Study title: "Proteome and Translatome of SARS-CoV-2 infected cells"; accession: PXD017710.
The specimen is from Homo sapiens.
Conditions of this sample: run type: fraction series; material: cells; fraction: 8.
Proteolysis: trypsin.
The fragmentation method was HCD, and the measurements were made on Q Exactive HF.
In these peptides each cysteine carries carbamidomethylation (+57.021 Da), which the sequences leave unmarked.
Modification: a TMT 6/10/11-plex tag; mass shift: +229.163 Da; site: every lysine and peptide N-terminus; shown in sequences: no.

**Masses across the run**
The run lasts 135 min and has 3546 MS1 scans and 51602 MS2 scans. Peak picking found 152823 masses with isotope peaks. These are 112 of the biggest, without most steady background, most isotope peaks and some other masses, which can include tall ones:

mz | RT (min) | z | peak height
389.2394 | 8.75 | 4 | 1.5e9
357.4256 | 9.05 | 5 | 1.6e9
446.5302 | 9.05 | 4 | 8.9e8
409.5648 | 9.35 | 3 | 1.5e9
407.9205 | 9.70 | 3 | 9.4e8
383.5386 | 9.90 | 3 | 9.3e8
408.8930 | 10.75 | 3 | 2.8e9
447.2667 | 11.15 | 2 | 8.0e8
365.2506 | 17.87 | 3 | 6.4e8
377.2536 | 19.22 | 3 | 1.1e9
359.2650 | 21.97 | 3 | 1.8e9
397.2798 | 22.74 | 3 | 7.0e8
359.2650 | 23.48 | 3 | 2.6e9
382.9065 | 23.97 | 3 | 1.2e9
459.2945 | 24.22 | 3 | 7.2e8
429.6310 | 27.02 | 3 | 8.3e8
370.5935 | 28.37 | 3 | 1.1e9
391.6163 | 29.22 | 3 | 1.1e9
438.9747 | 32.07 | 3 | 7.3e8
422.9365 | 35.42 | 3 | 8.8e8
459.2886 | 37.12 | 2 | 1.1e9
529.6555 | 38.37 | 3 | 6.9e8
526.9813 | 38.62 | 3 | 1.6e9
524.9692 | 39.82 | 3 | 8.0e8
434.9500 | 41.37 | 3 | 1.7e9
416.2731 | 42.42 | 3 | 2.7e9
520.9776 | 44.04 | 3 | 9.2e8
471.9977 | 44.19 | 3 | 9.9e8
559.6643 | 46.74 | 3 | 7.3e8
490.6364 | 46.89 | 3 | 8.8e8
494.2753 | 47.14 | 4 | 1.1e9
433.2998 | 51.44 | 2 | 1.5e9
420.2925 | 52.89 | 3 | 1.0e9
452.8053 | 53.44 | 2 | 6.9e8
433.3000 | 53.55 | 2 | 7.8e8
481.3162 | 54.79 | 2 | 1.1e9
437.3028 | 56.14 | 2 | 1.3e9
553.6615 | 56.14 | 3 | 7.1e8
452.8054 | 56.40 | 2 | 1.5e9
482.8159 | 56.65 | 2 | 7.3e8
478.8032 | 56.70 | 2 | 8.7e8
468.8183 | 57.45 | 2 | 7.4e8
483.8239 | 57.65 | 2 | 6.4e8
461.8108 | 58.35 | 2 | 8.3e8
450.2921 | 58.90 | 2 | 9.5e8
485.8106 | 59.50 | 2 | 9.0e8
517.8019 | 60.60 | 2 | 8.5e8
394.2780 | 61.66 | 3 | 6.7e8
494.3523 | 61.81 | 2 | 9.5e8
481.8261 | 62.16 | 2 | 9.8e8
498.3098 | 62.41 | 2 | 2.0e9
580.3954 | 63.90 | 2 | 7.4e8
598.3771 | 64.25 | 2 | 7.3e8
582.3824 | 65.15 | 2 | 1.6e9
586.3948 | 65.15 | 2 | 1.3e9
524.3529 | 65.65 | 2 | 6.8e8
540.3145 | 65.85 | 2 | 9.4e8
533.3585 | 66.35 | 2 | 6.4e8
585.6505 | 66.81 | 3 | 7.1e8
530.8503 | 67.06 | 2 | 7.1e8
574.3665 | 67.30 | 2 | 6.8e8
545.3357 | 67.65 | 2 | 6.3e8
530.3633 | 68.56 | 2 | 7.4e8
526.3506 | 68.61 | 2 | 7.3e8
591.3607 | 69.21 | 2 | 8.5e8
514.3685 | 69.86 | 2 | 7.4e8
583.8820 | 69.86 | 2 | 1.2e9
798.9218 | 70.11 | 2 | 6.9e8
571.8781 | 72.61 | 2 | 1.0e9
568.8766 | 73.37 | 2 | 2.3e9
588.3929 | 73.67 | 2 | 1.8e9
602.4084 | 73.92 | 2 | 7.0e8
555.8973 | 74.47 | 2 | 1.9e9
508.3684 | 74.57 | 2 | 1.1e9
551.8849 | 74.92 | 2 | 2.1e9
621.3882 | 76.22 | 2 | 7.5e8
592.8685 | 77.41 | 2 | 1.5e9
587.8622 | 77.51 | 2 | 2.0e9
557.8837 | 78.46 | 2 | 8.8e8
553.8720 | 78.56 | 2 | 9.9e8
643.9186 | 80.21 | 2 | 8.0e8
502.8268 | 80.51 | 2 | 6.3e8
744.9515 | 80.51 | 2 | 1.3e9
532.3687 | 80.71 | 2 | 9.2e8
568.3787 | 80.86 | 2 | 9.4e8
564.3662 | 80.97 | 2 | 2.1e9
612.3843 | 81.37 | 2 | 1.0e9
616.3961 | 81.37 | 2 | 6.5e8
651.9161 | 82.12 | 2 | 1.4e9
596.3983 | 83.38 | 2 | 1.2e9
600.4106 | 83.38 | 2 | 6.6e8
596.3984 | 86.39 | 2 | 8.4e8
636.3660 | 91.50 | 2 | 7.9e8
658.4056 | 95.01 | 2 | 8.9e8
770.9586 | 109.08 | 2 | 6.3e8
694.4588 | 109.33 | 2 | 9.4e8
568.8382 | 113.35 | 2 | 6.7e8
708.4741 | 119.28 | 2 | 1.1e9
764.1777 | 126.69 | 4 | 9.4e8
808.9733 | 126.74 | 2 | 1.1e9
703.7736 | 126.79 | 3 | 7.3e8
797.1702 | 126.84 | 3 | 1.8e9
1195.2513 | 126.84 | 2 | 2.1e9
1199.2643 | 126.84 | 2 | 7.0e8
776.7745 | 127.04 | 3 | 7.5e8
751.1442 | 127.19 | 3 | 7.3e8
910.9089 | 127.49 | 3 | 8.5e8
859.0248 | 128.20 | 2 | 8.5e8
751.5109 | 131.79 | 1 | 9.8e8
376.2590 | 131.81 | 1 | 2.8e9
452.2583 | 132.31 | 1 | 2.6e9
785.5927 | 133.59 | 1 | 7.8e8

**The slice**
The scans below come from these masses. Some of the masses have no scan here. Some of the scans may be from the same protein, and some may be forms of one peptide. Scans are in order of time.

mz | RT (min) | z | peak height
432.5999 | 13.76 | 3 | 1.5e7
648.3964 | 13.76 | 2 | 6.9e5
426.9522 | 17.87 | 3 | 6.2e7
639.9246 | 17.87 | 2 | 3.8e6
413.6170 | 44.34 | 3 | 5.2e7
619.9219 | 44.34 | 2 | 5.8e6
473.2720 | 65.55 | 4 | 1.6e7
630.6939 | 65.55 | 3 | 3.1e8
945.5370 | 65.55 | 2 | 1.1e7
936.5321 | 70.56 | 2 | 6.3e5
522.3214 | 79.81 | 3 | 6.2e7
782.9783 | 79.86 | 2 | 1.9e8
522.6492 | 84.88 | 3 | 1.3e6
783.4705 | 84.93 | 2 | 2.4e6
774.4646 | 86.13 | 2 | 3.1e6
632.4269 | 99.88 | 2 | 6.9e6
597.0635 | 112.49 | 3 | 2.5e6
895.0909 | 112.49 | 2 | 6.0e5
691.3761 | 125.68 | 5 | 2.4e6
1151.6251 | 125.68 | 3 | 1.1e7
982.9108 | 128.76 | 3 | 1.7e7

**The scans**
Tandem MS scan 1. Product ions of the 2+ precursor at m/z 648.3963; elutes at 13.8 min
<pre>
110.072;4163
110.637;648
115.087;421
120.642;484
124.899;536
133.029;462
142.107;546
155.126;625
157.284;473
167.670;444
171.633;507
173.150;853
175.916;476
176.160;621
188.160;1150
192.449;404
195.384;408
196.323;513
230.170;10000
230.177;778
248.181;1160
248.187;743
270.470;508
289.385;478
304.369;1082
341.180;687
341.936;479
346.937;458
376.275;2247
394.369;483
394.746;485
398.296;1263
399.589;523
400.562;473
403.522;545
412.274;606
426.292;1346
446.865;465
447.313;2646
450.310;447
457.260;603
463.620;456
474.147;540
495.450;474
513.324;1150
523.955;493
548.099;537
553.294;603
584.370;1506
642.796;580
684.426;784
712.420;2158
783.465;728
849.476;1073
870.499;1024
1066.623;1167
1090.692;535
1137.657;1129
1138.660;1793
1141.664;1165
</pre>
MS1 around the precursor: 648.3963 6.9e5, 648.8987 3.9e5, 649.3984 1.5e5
Best match: PVSAQHAK
Conf.: 98%
Protein: Polypyrimidine tract-binding protein 1 (PTBP1, P26599)
Fragment ions:
y1: 376.28
y2: 447.31
y5: 783.47
y6: 870.50
b2: 426.29
b3: 513.32
b5: 712.42
b6: 849.48
a2: 398.30
a5: 684.43
imm(H): 110.07
tag ion: 230.17

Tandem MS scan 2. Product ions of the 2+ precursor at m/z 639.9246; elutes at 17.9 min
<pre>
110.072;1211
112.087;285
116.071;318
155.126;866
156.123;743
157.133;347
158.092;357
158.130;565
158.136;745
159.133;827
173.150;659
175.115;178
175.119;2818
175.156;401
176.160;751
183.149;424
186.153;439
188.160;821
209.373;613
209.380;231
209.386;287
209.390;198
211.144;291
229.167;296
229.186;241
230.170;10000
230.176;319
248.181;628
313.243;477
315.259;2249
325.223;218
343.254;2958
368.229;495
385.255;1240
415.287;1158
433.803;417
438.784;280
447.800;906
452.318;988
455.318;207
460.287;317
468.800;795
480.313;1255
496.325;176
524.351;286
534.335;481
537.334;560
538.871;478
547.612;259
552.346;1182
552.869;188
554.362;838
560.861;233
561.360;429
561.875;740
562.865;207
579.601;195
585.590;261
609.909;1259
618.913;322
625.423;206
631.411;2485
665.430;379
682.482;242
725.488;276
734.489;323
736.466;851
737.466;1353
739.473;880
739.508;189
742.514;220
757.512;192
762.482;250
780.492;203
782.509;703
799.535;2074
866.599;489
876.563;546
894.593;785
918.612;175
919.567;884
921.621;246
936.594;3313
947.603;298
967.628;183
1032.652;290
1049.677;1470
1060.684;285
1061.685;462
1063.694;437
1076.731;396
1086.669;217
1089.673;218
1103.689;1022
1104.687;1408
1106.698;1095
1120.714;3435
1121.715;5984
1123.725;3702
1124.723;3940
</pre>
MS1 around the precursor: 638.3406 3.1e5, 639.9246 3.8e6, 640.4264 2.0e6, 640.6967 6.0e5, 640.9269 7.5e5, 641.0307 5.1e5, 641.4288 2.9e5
Best match: LHGKPIR
Conf.: 99%
Protein: Polypyrimidine tract-binding protein 1 (PTBP1, P26599)
Fragment ions:
y1: 175.12
y3: 385.26
y4: 742.51
y5: 799.54
y6: 936.59
y6++: 468.80
b1: 343.25
b2: 480.31
b3: 537.33
b4: 894.59
b4++: 447.80
b5++: 496.33
b6++: 552.87
y1-NH3: 158.09
y3-NH3: 368.23
y4-NH3: 725.49
y5-NH3: 782.51
y6-NH3: 919.57
y6-NH3++: 460.29
a1: 315.26
a2: 452.32
a4: 866.60
precursor-NH3++: 631.41
int. HGK: 552.35
int. GKPI: 625.42
imm(H): 110.07
imm(R-NH3): 112.09
tag ion: 230.17

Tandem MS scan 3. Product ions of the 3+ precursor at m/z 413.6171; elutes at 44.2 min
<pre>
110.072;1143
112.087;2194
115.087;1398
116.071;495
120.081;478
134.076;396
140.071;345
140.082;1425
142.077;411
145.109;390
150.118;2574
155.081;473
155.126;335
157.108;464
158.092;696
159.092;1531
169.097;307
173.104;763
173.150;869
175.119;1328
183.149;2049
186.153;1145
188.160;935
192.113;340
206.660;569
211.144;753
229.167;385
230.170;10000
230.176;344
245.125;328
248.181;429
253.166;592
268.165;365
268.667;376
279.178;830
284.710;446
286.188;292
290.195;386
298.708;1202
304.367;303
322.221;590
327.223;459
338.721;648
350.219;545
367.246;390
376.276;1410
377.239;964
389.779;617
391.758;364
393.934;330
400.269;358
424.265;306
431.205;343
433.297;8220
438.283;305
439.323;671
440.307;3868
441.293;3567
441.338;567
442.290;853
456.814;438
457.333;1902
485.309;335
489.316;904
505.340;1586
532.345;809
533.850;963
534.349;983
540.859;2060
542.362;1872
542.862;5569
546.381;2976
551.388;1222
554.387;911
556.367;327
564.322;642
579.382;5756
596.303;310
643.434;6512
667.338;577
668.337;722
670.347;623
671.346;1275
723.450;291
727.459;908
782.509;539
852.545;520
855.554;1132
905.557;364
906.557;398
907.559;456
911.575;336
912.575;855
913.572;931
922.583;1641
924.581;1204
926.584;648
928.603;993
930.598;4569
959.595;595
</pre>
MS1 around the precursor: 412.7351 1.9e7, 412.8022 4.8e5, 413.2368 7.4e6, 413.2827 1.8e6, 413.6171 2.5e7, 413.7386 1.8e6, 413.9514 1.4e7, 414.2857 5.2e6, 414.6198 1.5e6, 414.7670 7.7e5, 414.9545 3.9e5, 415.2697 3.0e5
Best match: PLRPLGK
Conf.: 85%
Fragment ions:
y1: 376.28
y2: 433.30
y3: 546.38
y4: 643.43
y4++: 322.22
y5++: 400.27
y6++: 456.81
b1: 327.22
b2: 440.31
b3++: 298.71
y5-NH3: 782.51
y5-NH3++: 391.76
b3-NH3: 579.38
b3-NH3++: 290.20
b4-NH3++: 338.72
int. PLG: 268.17
int. LRP: 367.25
int. RPLG: 424.27
imm(R-NH3): 112.09
tag ion: 230.17

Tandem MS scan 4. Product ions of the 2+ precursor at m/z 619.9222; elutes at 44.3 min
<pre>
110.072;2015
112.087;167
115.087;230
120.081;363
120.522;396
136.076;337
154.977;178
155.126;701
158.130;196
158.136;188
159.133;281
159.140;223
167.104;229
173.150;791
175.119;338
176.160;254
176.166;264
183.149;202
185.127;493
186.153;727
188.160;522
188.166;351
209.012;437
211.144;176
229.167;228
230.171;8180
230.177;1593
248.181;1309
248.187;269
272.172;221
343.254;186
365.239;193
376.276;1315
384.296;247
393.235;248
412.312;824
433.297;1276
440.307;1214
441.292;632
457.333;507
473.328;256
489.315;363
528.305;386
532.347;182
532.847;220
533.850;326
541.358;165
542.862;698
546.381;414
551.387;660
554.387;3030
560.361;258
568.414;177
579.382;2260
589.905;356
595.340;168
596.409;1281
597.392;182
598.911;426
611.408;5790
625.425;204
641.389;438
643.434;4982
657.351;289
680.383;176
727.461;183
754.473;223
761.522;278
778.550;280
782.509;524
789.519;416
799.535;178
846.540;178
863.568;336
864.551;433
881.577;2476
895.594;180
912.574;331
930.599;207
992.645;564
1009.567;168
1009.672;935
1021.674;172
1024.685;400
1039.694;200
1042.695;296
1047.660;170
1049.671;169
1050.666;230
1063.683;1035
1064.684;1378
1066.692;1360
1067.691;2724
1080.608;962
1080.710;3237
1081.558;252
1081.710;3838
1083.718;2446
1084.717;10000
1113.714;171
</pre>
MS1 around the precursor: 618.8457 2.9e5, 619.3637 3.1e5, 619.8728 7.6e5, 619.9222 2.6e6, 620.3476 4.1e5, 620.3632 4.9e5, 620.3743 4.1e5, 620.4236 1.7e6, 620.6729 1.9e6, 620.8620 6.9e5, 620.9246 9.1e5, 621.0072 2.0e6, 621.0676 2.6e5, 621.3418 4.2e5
The same neutral mass as scan 3, at another charge and at about the same time. The peaks in common include scan 3's b2, y1, y2, y3 and y4.
Best match: PLRPLGK
Conf.: 60%
Fragment ions:
y1: 376.28
y2: 433.30
y3: 546.38
y4: 643.43
y5: 799.54
b2: 440.31
b3: 596.41
b6: 863.57
y4-H2O: 625.43
y5-NH3: 782.51
y6-NH3: 895.59
b3-NH3: 579.38
b5-NH3: 789.52
b6-NH3: 846.54
a2: 412.31
a3: 568.41
precursor-NH3++: 611.41
imm(R-NH3): 112.09
tag ion: 230.17

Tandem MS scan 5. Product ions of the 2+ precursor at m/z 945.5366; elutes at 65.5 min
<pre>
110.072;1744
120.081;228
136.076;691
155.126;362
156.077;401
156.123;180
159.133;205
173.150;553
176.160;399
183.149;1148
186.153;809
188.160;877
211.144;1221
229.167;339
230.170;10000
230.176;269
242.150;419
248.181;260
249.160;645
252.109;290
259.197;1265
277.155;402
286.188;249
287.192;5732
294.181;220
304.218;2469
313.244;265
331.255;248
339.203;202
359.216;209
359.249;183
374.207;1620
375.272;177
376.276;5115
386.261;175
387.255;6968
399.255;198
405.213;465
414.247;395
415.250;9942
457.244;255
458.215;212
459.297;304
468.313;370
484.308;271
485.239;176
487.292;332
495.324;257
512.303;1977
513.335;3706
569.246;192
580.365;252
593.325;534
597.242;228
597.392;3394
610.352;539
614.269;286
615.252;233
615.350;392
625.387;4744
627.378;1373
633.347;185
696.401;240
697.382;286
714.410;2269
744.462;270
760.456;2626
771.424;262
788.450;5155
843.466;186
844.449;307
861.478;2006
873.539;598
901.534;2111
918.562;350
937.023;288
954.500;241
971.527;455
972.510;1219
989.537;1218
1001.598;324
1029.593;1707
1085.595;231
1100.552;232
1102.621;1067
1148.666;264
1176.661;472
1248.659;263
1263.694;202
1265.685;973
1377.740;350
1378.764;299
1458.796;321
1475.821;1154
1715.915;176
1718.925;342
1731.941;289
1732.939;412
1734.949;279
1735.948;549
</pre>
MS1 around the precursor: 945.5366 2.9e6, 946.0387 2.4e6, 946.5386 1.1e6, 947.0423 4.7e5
Best match: GQPIYIQFSNHK
Conf.: 99%
Protein: Polypyrimidine tract-binding protein 1 (PTBP1, P26599)
Fragment ions:
y1: 376.28
y2: 513.34
y3: 627.38
y4: 714.41
y5: 861.48
y6: 989.54
y7: 1102.62
y8: 1265.69
y8++: 633.35
y9: 1378.76
y10: 1475.82
b1: 287.19
b2: 415.25
b3: 512.30
b4: 625.39
b5: 788.45
b6: 901.53
b7: 1029.59
b8: 1176.66
b9: 1263.69
b10: 1377.74
y1-NH3: 359.25
y2-H2O: 495.32
y3-NH3: 610.35
y4-H2O: 696.40
y4-NH3: 697.38
y5-H2O: 843.47
y5-NH3: 844.45
y6-H2O: 971.53
y6-NH3: 972.51
y7-NH3: 1085.60
y8-NH3: 1248.66
y10-NH3: 1458.80
b5-NH3: 771.42
a1: 259.20
a2: 387.26
a3: 484.31
a4: 597.39
a5: 760.46
a6: 873.54
a7: 1001.60
a8: 1148.67
precursor-NH3++: 937.02
int. PI-CO: 183.15
int. PI: 211.14
int. IQ: 242.15
int. IY-CO: 249.16
int. NH: 252.11
int. IY: 277.16
int. QPI: 339.20
int. PIY: 374.21
int. YIQ: 405.21
int. PIYI: 487.29
int. PIYIQ: 615.35
imm(H): 110.07
imm(F): 120.08
imm(Y): 136.08
tag ion: 230.17

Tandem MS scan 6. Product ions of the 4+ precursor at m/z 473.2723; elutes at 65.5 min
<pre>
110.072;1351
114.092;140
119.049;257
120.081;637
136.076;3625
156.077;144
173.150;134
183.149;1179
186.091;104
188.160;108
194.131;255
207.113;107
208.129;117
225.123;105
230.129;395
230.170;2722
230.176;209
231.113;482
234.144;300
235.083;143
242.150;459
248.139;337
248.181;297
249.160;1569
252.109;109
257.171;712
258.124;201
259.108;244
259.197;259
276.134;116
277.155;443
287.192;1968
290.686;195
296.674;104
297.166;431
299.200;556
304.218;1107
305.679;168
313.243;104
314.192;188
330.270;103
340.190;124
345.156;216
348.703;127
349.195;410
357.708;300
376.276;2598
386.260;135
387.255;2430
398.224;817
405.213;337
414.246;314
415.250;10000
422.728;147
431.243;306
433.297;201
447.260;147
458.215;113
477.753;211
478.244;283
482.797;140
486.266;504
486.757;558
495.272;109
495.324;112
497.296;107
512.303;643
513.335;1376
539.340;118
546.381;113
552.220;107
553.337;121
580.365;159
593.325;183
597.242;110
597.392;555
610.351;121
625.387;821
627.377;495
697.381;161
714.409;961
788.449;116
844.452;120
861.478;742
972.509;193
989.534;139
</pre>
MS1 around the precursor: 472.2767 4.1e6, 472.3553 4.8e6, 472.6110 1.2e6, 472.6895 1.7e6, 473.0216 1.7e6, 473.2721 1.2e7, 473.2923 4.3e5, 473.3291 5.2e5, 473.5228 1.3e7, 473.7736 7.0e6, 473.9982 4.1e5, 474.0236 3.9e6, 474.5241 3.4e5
The same neutral mass as scan 5, in a different charge state and at about the same time. Shared peaks include scan 5's b4, b5, y1, y2, y3, y4, y5 and y6.
Best match: GQPIYIQFSNHK
Conf.: 99%
Protein: Polypyrimidine tract-binding protein 1 (PTBP1, P26599)
Fragment ions:
y1: 376.28
y2: 513.34
y2++: 257.17
y3: 627.38
y3++: 314.19
y4: 714.41
y4++: 357.71
y5: 861.48
y5++: 431.24
y6: 989.53
y6++: 495.27
b1: 287.19
b2: 415.25
b3: 512.30
b4: 625.39
b5: 788.45
y2-H2O: 495.32
y3-NH3: 610.35
y3-NH3++: 305.68
y4-NH3: 697.38
y4-H2O++: 348.70
y4-NH3++: 349.20
y5-NH3: 844.45
y5-NH3++: 422.73
y6-NH3: 972.51
y6-H2O++: 486.27
y6-NH3++: 486.76
b2-NH3: 398.22
a1: 259.20
a2: 387.26
a4: 597.39
int. IQ: 242.15
int. QF-CO: 248.14
int. IY-CO: 249.16
int. NH: 252.11
int. QF: 276.13
int. IY: 277.16
int. YIQ: 405.21
imm(H): 110.07
imm(F): 120.08
imm(Y): 136.08
tag ion: 230.17

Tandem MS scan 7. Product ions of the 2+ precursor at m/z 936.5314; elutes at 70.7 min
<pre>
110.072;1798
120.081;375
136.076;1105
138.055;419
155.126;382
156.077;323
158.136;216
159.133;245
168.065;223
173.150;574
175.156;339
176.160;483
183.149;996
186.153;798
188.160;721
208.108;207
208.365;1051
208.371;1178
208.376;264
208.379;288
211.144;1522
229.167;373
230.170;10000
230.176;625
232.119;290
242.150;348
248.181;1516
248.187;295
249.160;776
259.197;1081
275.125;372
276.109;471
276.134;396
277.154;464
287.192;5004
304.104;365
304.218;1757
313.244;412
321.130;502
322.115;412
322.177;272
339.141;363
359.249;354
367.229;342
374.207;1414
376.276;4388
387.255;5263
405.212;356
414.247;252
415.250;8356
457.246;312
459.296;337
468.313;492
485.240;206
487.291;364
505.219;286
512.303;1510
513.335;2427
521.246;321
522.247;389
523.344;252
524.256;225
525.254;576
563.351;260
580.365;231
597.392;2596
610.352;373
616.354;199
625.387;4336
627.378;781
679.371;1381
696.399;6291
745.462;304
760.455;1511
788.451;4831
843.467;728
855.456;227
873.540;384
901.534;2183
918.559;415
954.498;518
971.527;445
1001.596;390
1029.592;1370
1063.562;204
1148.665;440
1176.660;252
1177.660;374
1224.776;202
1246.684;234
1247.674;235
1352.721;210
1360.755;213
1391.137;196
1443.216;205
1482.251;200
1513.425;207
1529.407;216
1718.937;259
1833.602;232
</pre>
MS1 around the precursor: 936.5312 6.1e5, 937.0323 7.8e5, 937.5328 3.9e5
Against scan 5, this peptide measures about 18.01 Da lighter. The peaks in common include scan 5's b4, b5, b6, b7, b8, y1, y2 and y3. Shifted by that mass: that scan's y4 to 696.40, y5 to 843.47, y6 to 971.53, y8 to 1247.67, y9 to 1360.76.
Best match: GQPIYIQFS[Dehydrated]NHK
Conf.: 90%
Protein: Polypyrimidine tract-binding protein 1 (PTBP1, P26599)
Fragment ions:
y1: 376.28
y2: 513.34
y3: 627.38
y4: 696.40
y5: 843.47
y6: 971.53
y8: 1247.67
y9: 1360.76
b1: 287.19
b2: 415.25
b3: 512.30
b4: 625.39
b5: 788.45
b6: 901.53
b7: 1029.59
b8: 1176.66
y1-NH3: 359.25
y3-NH3: 610.35
y4-NH3: 679.37
y6-NH3: 954.50
a1: 259.20
a2: 387.26
a4: 597.39
a5: 760.46
a6: 873.54
a7: 1001.60
a8: 1148.67
int. PI-CO: 183.15
int. PI: 211.14
int. IQ: 242.15
int. IY-CO: 249.16
int. QF: 276.13
int. IY: 277.15
int. S[Dehydrated]NH: 321.13
int. PIY: 374.21
int. YIQ: 405.21
int. PIYI: 487.29
imm(H): 110.07
imm(F): 120.08
imm(Y): 136.08
tag ion: 230.17

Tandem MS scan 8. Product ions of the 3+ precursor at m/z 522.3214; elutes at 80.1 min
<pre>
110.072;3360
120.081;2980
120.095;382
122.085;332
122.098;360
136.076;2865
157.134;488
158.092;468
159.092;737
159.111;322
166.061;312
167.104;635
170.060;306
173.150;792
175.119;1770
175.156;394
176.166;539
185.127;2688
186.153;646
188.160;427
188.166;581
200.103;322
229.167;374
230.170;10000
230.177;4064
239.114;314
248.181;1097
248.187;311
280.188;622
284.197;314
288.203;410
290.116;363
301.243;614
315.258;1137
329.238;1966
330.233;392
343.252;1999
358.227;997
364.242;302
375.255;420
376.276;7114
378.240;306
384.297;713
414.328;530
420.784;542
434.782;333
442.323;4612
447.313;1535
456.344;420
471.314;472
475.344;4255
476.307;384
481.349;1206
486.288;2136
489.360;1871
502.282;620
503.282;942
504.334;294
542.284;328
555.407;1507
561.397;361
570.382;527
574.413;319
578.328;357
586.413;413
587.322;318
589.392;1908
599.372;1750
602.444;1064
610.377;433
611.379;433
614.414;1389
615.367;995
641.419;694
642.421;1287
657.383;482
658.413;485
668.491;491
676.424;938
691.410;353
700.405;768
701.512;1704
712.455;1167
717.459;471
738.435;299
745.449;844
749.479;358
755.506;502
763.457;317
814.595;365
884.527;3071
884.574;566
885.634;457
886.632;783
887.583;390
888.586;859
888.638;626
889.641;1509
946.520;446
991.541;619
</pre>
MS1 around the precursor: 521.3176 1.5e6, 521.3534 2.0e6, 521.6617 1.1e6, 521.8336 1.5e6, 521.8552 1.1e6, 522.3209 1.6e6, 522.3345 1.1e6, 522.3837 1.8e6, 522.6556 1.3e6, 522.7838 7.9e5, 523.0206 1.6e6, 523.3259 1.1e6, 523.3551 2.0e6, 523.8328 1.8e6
Best match: VLFSSNGGVVK
Conf.: 99%
Protein: Polypyrimidine tract-binding protein 1 (PTBP1, P26599)
Fragment ions:
y1: 376.28
y2: 475.34
y3: 574.41
b1: 329.24
b2: 442.32
b3: 589.39
b4: 676.42
b5: 763.46
b8: 991.54
y4-NH3: 614.41
b4-H2O: 658.41
b5-H2O: 745.45
a1: 301.24
a2: 414.33
a3: 561.40
imm(F): 120.08
tag ion: 230.17

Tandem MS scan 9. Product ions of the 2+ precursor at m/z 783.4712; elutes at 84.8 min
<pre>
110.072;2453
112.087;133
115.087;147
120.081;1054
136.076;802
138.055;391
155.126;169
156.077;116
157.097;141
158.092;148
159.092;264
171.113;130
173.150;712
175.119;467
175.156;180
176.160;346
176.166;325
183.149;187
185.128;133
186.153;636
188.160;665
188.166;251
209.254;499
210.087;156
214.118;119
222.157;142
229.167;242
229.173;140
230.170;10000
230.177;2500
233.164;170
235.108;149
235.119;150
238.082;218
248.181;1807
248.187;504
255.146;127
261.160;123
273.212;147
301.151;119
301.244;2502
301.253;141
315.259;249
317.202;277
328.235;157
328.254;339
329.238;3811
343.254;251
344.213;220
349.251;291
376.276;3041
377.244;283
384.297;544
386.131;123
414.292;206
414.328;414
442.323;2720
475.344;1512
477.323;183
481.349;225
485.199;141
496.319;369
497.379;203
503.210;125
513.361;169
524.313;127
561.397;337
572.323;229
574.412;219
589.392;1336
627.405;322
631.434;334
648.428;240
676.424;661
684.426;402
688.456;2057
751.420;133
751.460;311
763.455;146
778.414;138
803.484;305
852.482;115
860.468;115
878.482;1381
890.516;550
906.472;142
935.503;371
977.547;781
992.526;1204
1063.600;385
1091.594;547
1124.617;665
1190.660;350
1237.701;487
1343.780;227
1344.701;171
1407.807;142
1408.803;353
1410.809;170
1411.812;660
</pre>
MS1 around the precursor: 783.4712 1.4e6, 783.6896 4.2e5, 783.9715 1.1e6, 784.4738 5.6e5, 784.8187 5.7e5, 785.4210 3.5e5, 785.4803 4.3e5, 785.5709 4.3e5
Compared with scan 8, this peptide measures about 0.99 Da heavier. Shared peaks include scan 8's b1, b2, b3, b4, b5, y1, y2 and y3. Shifted by that mass: that scan's b8 to 992.53.
Best match: VLFSSN[Deamidated]GGVVK
Conf.: 99%
Protein: Polypyrimidine tract-binding protein 1 (PTBP1, P26599)
Fragment ions:
y1: 376.28
y2: 475.34
y3: 574.41
y4: 631.43
y5: 688.46
y6: 803.48
y7: 890.52
y8: 977.55
y9: 1124.62
y10: 1237.70
b1: 329.24
b2: 442.32
b3: 589.39
b4: 676.42
b5: 763.46
b6: 878.48
b7: 935.50
b8: 992.53
b9: 1091.59
b10: 1190.66
b6-H2O: 860.47
a1: 301.24
a2: 414.33
a3: 561.40
a4: 648.43
a9: 1063.60
int. GV: 157.10
int. GGV: 214.12
int. LF-CO: 233.16
int. FS: 235.11
int. LF: 261.16
imm(F): 120.08
tag ion: 230.17

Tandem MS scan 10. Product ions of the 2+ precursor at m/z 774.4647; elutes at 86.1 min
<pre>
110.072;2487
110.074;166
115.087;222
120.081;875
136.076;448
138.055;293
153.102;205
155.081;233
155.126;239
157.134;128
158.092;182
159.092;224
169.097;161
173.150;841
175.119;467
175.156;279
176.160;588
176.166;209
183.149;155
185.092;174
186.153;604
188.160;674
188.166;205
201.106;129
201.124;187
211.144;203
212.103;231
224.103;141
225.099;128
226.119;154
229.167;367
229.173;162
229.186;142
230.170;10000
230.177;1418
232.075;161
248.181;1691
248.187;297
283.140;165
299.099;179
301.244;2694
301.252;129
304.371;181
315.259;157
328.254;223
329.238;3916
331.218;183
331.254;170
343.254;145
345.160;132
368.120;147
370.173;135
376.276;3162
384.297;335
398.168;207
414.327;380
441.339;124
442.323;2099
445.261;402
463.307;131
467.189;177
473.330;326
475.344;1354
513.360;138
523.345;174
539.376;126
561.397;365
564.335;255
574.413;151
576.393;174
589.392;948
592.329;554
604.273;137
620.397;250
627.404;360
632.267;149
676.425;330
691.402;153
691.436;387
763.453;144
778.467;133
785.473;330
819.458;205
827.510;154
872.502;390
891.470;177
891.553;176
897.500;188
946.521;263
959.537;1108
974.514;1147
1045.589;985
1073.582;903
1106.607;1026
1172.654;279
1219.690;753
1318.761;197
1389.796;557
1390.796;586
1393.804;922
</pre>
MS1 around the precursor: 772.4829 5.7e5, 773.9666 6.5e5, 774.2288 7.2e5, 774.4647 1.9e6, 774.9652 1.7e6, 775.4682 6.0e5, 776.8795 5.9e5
Against scan 8, the neutral mass is about 17.03 Da lighter. Shared peaks include that scan's b1, b2, b3, b4, b5, y1, y2 and y3. Moved by the same mass: scan 8's b8 to 974.51.
Best match: VLFSSN[Ammonia-loss]GGVVK
Conf.: 70%
Protein: Polypyrimidine tract-binding protein 1 (PTBP1, P26599), if the peptide is right
Fragment ions:
y1: 376.28
y2: 475.34
y3: 574.41
y6: 785.47
y7: 872.50
y8: 959.54
y9: 1106.61
y10: 1219.69
b1: 329.24
b2: 442.32
b3: 589.39
b4: 676.43
b5: 763.45
b8: 974.51
b9: 1073.58
b10: 1172.65
a1: 301.24
a2: 414.33
a3: 561.40
a8: 946.52
a9: 1045.59
int. SN[Ammonia-loss]GG: 299.10
imm(F): 120.08
tag ion: 230.17

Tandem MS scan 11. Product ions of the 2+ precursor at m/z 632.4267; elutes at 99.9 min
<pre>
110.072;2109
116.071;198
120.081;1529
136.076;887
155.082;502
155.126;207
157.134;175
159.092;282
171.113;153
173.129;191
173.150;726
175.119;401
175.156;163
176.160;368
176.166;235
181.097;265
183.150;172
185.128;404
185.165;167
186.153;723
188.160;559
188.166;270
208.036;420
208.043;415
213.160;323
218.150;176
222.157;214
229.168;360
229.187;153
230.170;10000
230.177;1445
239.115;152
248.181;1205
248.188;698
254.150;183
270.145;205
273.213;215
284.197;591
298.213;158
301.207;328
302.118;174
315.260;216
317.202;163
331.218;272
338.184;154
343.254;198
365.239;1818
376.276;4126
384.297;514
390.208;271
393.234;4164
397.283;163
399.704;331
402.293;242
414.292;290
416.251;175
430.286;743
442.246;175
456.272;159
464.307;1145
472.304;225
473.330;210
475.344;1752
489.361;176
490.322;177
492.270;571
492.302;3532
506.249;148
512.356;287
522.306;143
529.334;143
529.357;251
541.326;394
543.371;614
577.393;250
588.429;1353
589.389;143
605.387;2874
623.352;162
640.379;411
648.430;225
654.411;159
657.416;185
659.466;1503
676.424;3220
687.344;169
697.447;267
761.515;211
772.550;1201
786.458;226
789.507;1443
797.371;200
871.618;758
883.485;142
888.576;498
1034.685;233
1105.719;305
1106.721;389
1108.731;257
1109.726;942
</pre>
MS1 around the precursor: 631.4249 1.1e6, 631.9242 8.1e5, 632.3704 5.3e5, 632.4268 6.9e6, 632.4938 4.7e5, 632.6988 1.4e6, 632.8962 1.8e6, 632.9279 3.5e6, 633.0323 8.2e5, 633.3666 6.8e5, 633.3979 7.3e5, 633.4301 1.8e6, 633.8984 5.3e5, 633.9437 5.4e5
Best match: YVLALVK
Conf.: 99%
Protein: RNA-binding protein 26 (RBM26, Q5T8P6)
Fragment ions:
y1: 376.28
y2: 475.34
y3: 588.43
y4: 659.47
y5: 772.55
y6: 871.62
b1: 393.23
b2: 492.30
b3: 605.39
b4: 676.42
b5: 789.51
b6: 888.58
a1: 365.24
a2: 464.31
a3: 577.39
a4: 648.43
a5: 761.52
int. LA-CO: 157.13
int. LA: 185.13
int. VL-CO: 185.17
int. VL: 213.16
int. VLA: 284.20
int. LAL: 298.21
int. VLAL: 397.28
imm(Y): 136.08
tag ion: 230.17

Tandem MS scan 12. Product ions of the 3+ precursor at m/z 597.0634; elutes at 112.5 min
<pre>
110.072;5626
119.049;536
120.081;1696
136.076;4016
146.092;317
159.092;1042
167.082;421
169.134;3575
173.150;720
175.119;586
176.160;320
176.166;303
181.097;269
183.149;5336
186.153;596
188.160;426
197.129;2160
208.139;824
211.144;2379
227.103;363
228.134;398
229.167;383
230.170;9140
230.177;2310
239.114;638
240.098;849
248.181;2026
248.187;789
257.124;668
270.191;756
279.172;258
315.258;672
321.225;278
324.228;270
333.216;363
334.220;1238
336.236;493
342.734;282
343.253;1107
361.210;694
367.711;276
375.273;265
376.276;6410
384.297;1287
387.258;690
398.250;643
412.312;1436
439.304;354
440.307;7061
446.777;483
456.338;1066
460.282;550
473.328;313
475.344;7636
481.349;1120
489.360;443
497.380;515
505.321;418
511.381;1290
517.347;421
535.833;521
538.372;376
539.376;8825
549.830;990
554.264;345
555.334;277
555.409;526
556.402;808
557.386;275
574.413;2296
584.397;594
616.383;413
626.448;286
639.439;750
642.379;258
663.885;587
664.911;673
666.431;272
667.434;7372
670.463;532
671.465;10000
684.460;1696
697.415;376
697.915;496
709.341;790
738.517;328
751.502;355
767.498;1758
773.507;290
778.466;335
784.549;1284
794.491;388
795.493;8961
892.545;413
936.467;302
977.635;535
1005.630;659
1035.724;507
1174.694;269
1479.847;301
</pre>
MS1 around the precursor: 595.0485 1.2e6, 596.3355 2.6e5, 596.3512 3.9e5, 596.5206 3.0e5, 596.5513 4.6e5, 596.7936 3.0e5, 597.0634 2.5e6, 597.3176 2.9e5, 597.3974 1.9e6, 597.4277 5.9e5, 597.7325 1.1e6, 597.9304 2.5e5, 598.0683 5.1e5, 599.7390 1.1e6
Best match: PLVQQPILPVVK
Conf.: 99%
Protein: RNA-binding protein 26 (RBM26, Q5T8P6)
Fragment ions:
y1: 376.28
y2: 475.34
y3: 574.41
y4: 671.47
y4++: 336.24
y5: 784.55
b2: 440.31
b3: 539.38
b4: 667.43
b5: 795.49
b6: 892.55
b7: 1005.63
y3-H2O: 556.40
y3-NH3: 557.39
b5-NH3: 778.47
a2: 412.31
a3: 511.38
a4: 639.44
a5: 767.50
a7: 977.64
int. PV-CO: 169.13
int. PI-CO: 183.15
int. PV: 197.13
int. PI: 211.14
int. VQ: 228.13
int. QQ: 257.12
int. PIL: 324.23
tag ion: 230.17

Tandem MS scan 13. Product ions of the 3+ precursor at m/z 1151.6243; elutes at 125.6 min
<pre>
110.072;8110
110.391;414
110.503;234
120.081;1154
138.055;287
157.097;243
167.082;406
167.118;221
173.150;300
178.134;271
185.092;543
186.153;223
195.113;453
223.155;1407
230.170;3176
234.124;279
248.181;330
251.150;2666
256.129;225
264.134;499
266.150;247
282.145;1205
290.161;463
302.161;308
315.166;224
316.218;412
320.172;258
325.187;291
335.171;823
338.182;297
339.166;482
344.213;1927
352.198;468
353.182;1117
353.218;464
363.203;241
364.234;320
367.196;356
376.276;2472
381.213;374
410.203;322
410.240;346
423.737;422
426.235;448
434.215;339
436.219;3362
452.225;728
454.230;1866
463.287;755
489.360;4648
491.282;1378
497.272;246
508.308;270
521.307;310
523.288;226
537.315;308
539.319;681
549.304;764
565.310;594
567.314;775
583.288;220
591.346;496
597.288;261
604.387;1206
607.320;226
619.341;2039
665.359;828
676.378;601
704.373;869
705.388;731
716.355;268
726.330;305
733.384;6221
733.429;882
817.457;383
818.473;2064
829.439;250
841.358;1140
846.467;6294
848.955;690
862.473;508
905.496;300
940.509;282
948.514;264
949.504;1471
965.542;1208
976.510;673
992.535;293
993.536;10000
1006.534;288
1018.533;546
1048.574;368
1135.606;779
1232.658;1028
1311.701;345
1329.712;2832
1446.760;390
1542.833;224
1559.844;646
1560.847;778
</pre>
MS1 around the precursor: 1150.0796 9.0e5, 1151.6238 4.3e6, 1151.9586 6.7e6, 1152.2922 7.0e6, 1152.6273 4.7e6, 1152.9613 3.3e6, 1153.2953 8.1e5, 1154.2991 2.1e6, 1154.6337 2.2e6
Best match: NFQNIFPPSATLHLSNIPPSVSEEDLK
Conf.: 99%
Protein: Polypyrimidine tract-binding protein 1 (PTBP1, P26599)
Fragment ions:
y1: 376.28
y2: 489.36
y3: 604.39
y4: 733.43
y5: 862.47
y6: 949.50
y7: 1048.57
y8: 1135.61
y9: 1232.66
y10: 1329.71
y10++: 665.36
b1: 344.21
b2: 491.28
b3: 619.34
b4: 733.38
b5: 846.47
b6: 993.54
b11: 1446.76
b12: 1559.84
b13++: 848.96
b14++: 905.50
y10-H2O: 1311.70
b4-NH3: 716.36
b5-NH3: 829.44
b6-NH3: 976.51
a1: 316.22
a2: 463.29
a3: 591.35
a4: 705.39
a5: 818.47
a6: 965.54
int. PS-CO: 157.10
int. PS-H2O: 167.08
int. PP-CO: 167.12
int. PS: 185.09
int. PP: 195.11
int. LH-CO: 223.16
int. LH: 251.15
int. PSA: 256.13
int. PPS-H2O: 264.13
int. PPS: 282.15
int. LSN: 315.17
int. HLS-H2O: 320.17
int. NIP: 325.19
int. HLS: 338.18
int. TLH: 352.20
int. PPSA: 353.18
int. LHL: 364.23
int. PPSV: 381.21
int. HLSN: 452.23
int. PPSAT: 454.23
int. PPSATL: 567.31
int. PPSVSE: 597.29
int. PSATLH: 607.32
imm(H): 110.07
imm(F): 120.08
tag ion: 230.17
b12 isotope: 1560.85

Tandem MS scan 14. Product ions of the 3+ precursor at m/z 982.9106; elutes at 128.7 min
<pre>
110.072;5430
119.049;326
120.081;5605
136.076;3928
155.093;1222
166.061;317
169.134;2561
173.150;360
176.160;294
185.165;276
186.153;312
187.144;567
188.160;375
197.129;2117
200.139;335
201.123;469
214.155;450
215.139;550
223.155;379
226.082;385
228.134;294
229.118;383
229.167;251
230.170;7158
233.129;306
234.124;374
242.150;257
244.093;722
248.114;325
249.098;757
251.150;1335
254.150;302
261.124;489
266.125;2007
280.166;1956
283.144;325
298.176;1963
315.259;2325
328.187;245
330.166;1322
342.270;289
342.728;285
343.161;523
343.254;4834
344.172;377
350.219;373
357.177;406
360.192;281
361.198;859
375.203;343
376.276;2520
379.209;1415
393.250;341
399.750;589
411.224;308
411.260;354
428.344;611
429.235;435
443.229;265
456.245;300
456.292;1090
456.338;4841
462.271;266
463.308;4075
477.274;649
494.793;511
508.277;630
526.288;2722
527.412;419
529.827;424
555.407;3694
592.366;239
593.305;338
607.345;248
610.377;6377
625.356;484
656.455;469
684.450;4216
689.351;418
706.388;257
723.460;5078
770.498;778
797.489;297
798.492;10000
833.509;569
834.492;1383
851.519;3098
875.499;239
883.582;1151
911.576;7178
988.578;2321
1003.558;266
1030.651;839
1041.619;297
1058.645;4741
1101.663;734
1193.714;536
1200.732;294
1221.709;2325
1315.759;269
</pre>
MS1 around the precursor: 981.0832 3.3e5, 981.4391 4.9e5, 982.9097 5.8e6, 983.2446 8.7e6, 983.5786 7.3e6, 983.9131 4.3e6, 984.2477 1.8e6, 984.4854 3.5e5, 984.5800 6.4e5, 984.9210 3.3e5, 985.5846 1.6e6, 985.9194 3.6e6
Best match: IIVENLFYPVTLDVLHQIFSK
Conf.: 99%
Protein: Polypyrimidine tract-binding protein 1 (PTBP1, P26599)
Fragment ions:
y1: 376.28
y2: 463.31
y3: 610.38
y4: 723.46
y5: 851.52
y6: 988.58
y6++: 494.79
y7: 1101.66
y8: 1200.73
y9: 1315.76
b1: 343.25
b2: 456.34
b3: 555.41
b4: 684.45
b5: 798.49
b6: 911.58
b7: 1058.65
b8: 1221.71
y2-H2O++: 223.16
y3-H2O: 592.37
y5-H2O: 833.51
y5-NH3: 834.49
b7-NH3: 1041.62
a1: 315.26
a2: 428.34
a3: 527.41
a4: 656.46
a5: 770.50
a6: 883.58
a7: 1030.65
a8: 1193.71
int. PV-CO: 169.13
int. TL-CO: 187.14
int. PV: 197.13
int. NL-CO: 200.14
int. VT: 201.12
int. QI-CO: 214.16
int. TL: 215.14
int. EN-H2O: 226.08
int. NL: 228.13
int. VE: 229.12
int. YP-CO: 233.13
int. QI: 242.15
int. EN: 244.09
int. LH: 251.15
int. YP: 261.12
int. HQ: 266.13
int. PVT-H2O: 280.17
int. PVT: 298.18
int. LDV: 328.19
int. TLD: 330.17
int. VEN: 343.16
int. VLH: 350.22
int. ENL: 357.18
int. YPV: 360.19
int. NLF: 375.20
int. LHQ: 379.21
int. PVTL: 411.26
int. VTLD: 429.24
int. IVEN: 456.25
int. PVTLD: 526.29
int. PVTLDV: 625.36
imm(H): 110.07
imm(F): 120.08
imm(Y): 136.08
tag ion: 230.17

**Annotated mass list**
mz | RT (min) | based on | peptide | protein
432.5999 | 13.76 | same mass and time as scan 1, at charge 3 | PVSAQHAK | PTBP1
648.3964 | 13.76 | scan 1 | PVSAQHAK | PTBP1
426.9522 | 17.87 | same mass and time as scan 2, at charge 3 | LHGKPIR | PTBP1
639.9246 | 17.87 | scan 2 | LHGKPIR | PTBP1
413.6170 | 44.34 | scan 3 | PLRPLGK | -
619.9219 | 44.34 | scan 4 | PLRPLGK (uncertain) | -
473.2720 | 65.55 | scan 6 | GQPIYIQFSNHK | PTBP1
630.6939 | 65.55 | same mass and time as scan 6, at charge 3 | GQPIYIQFSNHK | PTBP1
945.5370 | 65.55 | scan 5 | GQPIYIQFSNHK | PTBP1
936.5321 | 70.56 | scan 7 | GQPIYIQFS[Dehydrated]NHK | PTBP1
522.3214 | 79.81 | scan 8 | VLFSSNGGVVK | PTBP1
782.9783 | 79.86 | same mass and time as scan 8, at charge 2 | VLFSSNGGVVK | PTBP1
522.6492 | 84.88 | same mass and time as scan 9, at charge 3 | VLFSSN[Deamidated]GGVVK | PTBP1
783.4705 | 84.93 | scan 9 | VLFSSN[Deamidated]GGVVK | PTBP1
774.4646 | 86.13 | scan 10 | VLFSSN[Ammonia-loss]GGVVK (uncertain) | PTBP1, if the peptide is right
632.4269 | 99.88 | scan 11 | YVLALVK | RBM26
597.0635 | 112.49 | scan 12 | PLVQQPILPVVK | RBM26
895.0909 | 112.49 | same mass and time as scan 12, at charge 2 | PLVQQPILPVVK | RBM26
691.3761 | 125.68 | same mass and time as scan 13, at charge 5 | NFQNIFPPSATLHLSNIPPSVSEEDLK | PTBP1
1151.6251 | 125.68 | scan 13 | NFQNIFPPSATLHLSNIPPSVSEEDLK | PTBP1
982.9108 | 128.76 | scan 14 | IIVENLFYPVTLDVLHQIFSK | PTBP1

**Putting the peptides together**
- Scans 1, 2, 5, 6, 7, 8, 9, 13 and 14: 6 peptides of Polypyrimidine tract-binding protein 1 (PTBP1, P26599). These scans cover residues 123-134, 186-206, 231-238, 425-431 and 471-508 of its 557 residues. Scan 10 may belong here too.
- Scans 11 and 12: 2 peptides of RNA-binding protein 26 (RBM26, Q5T8P6). These scans cover residues 35-41 and 622-633 of its 1007 residues.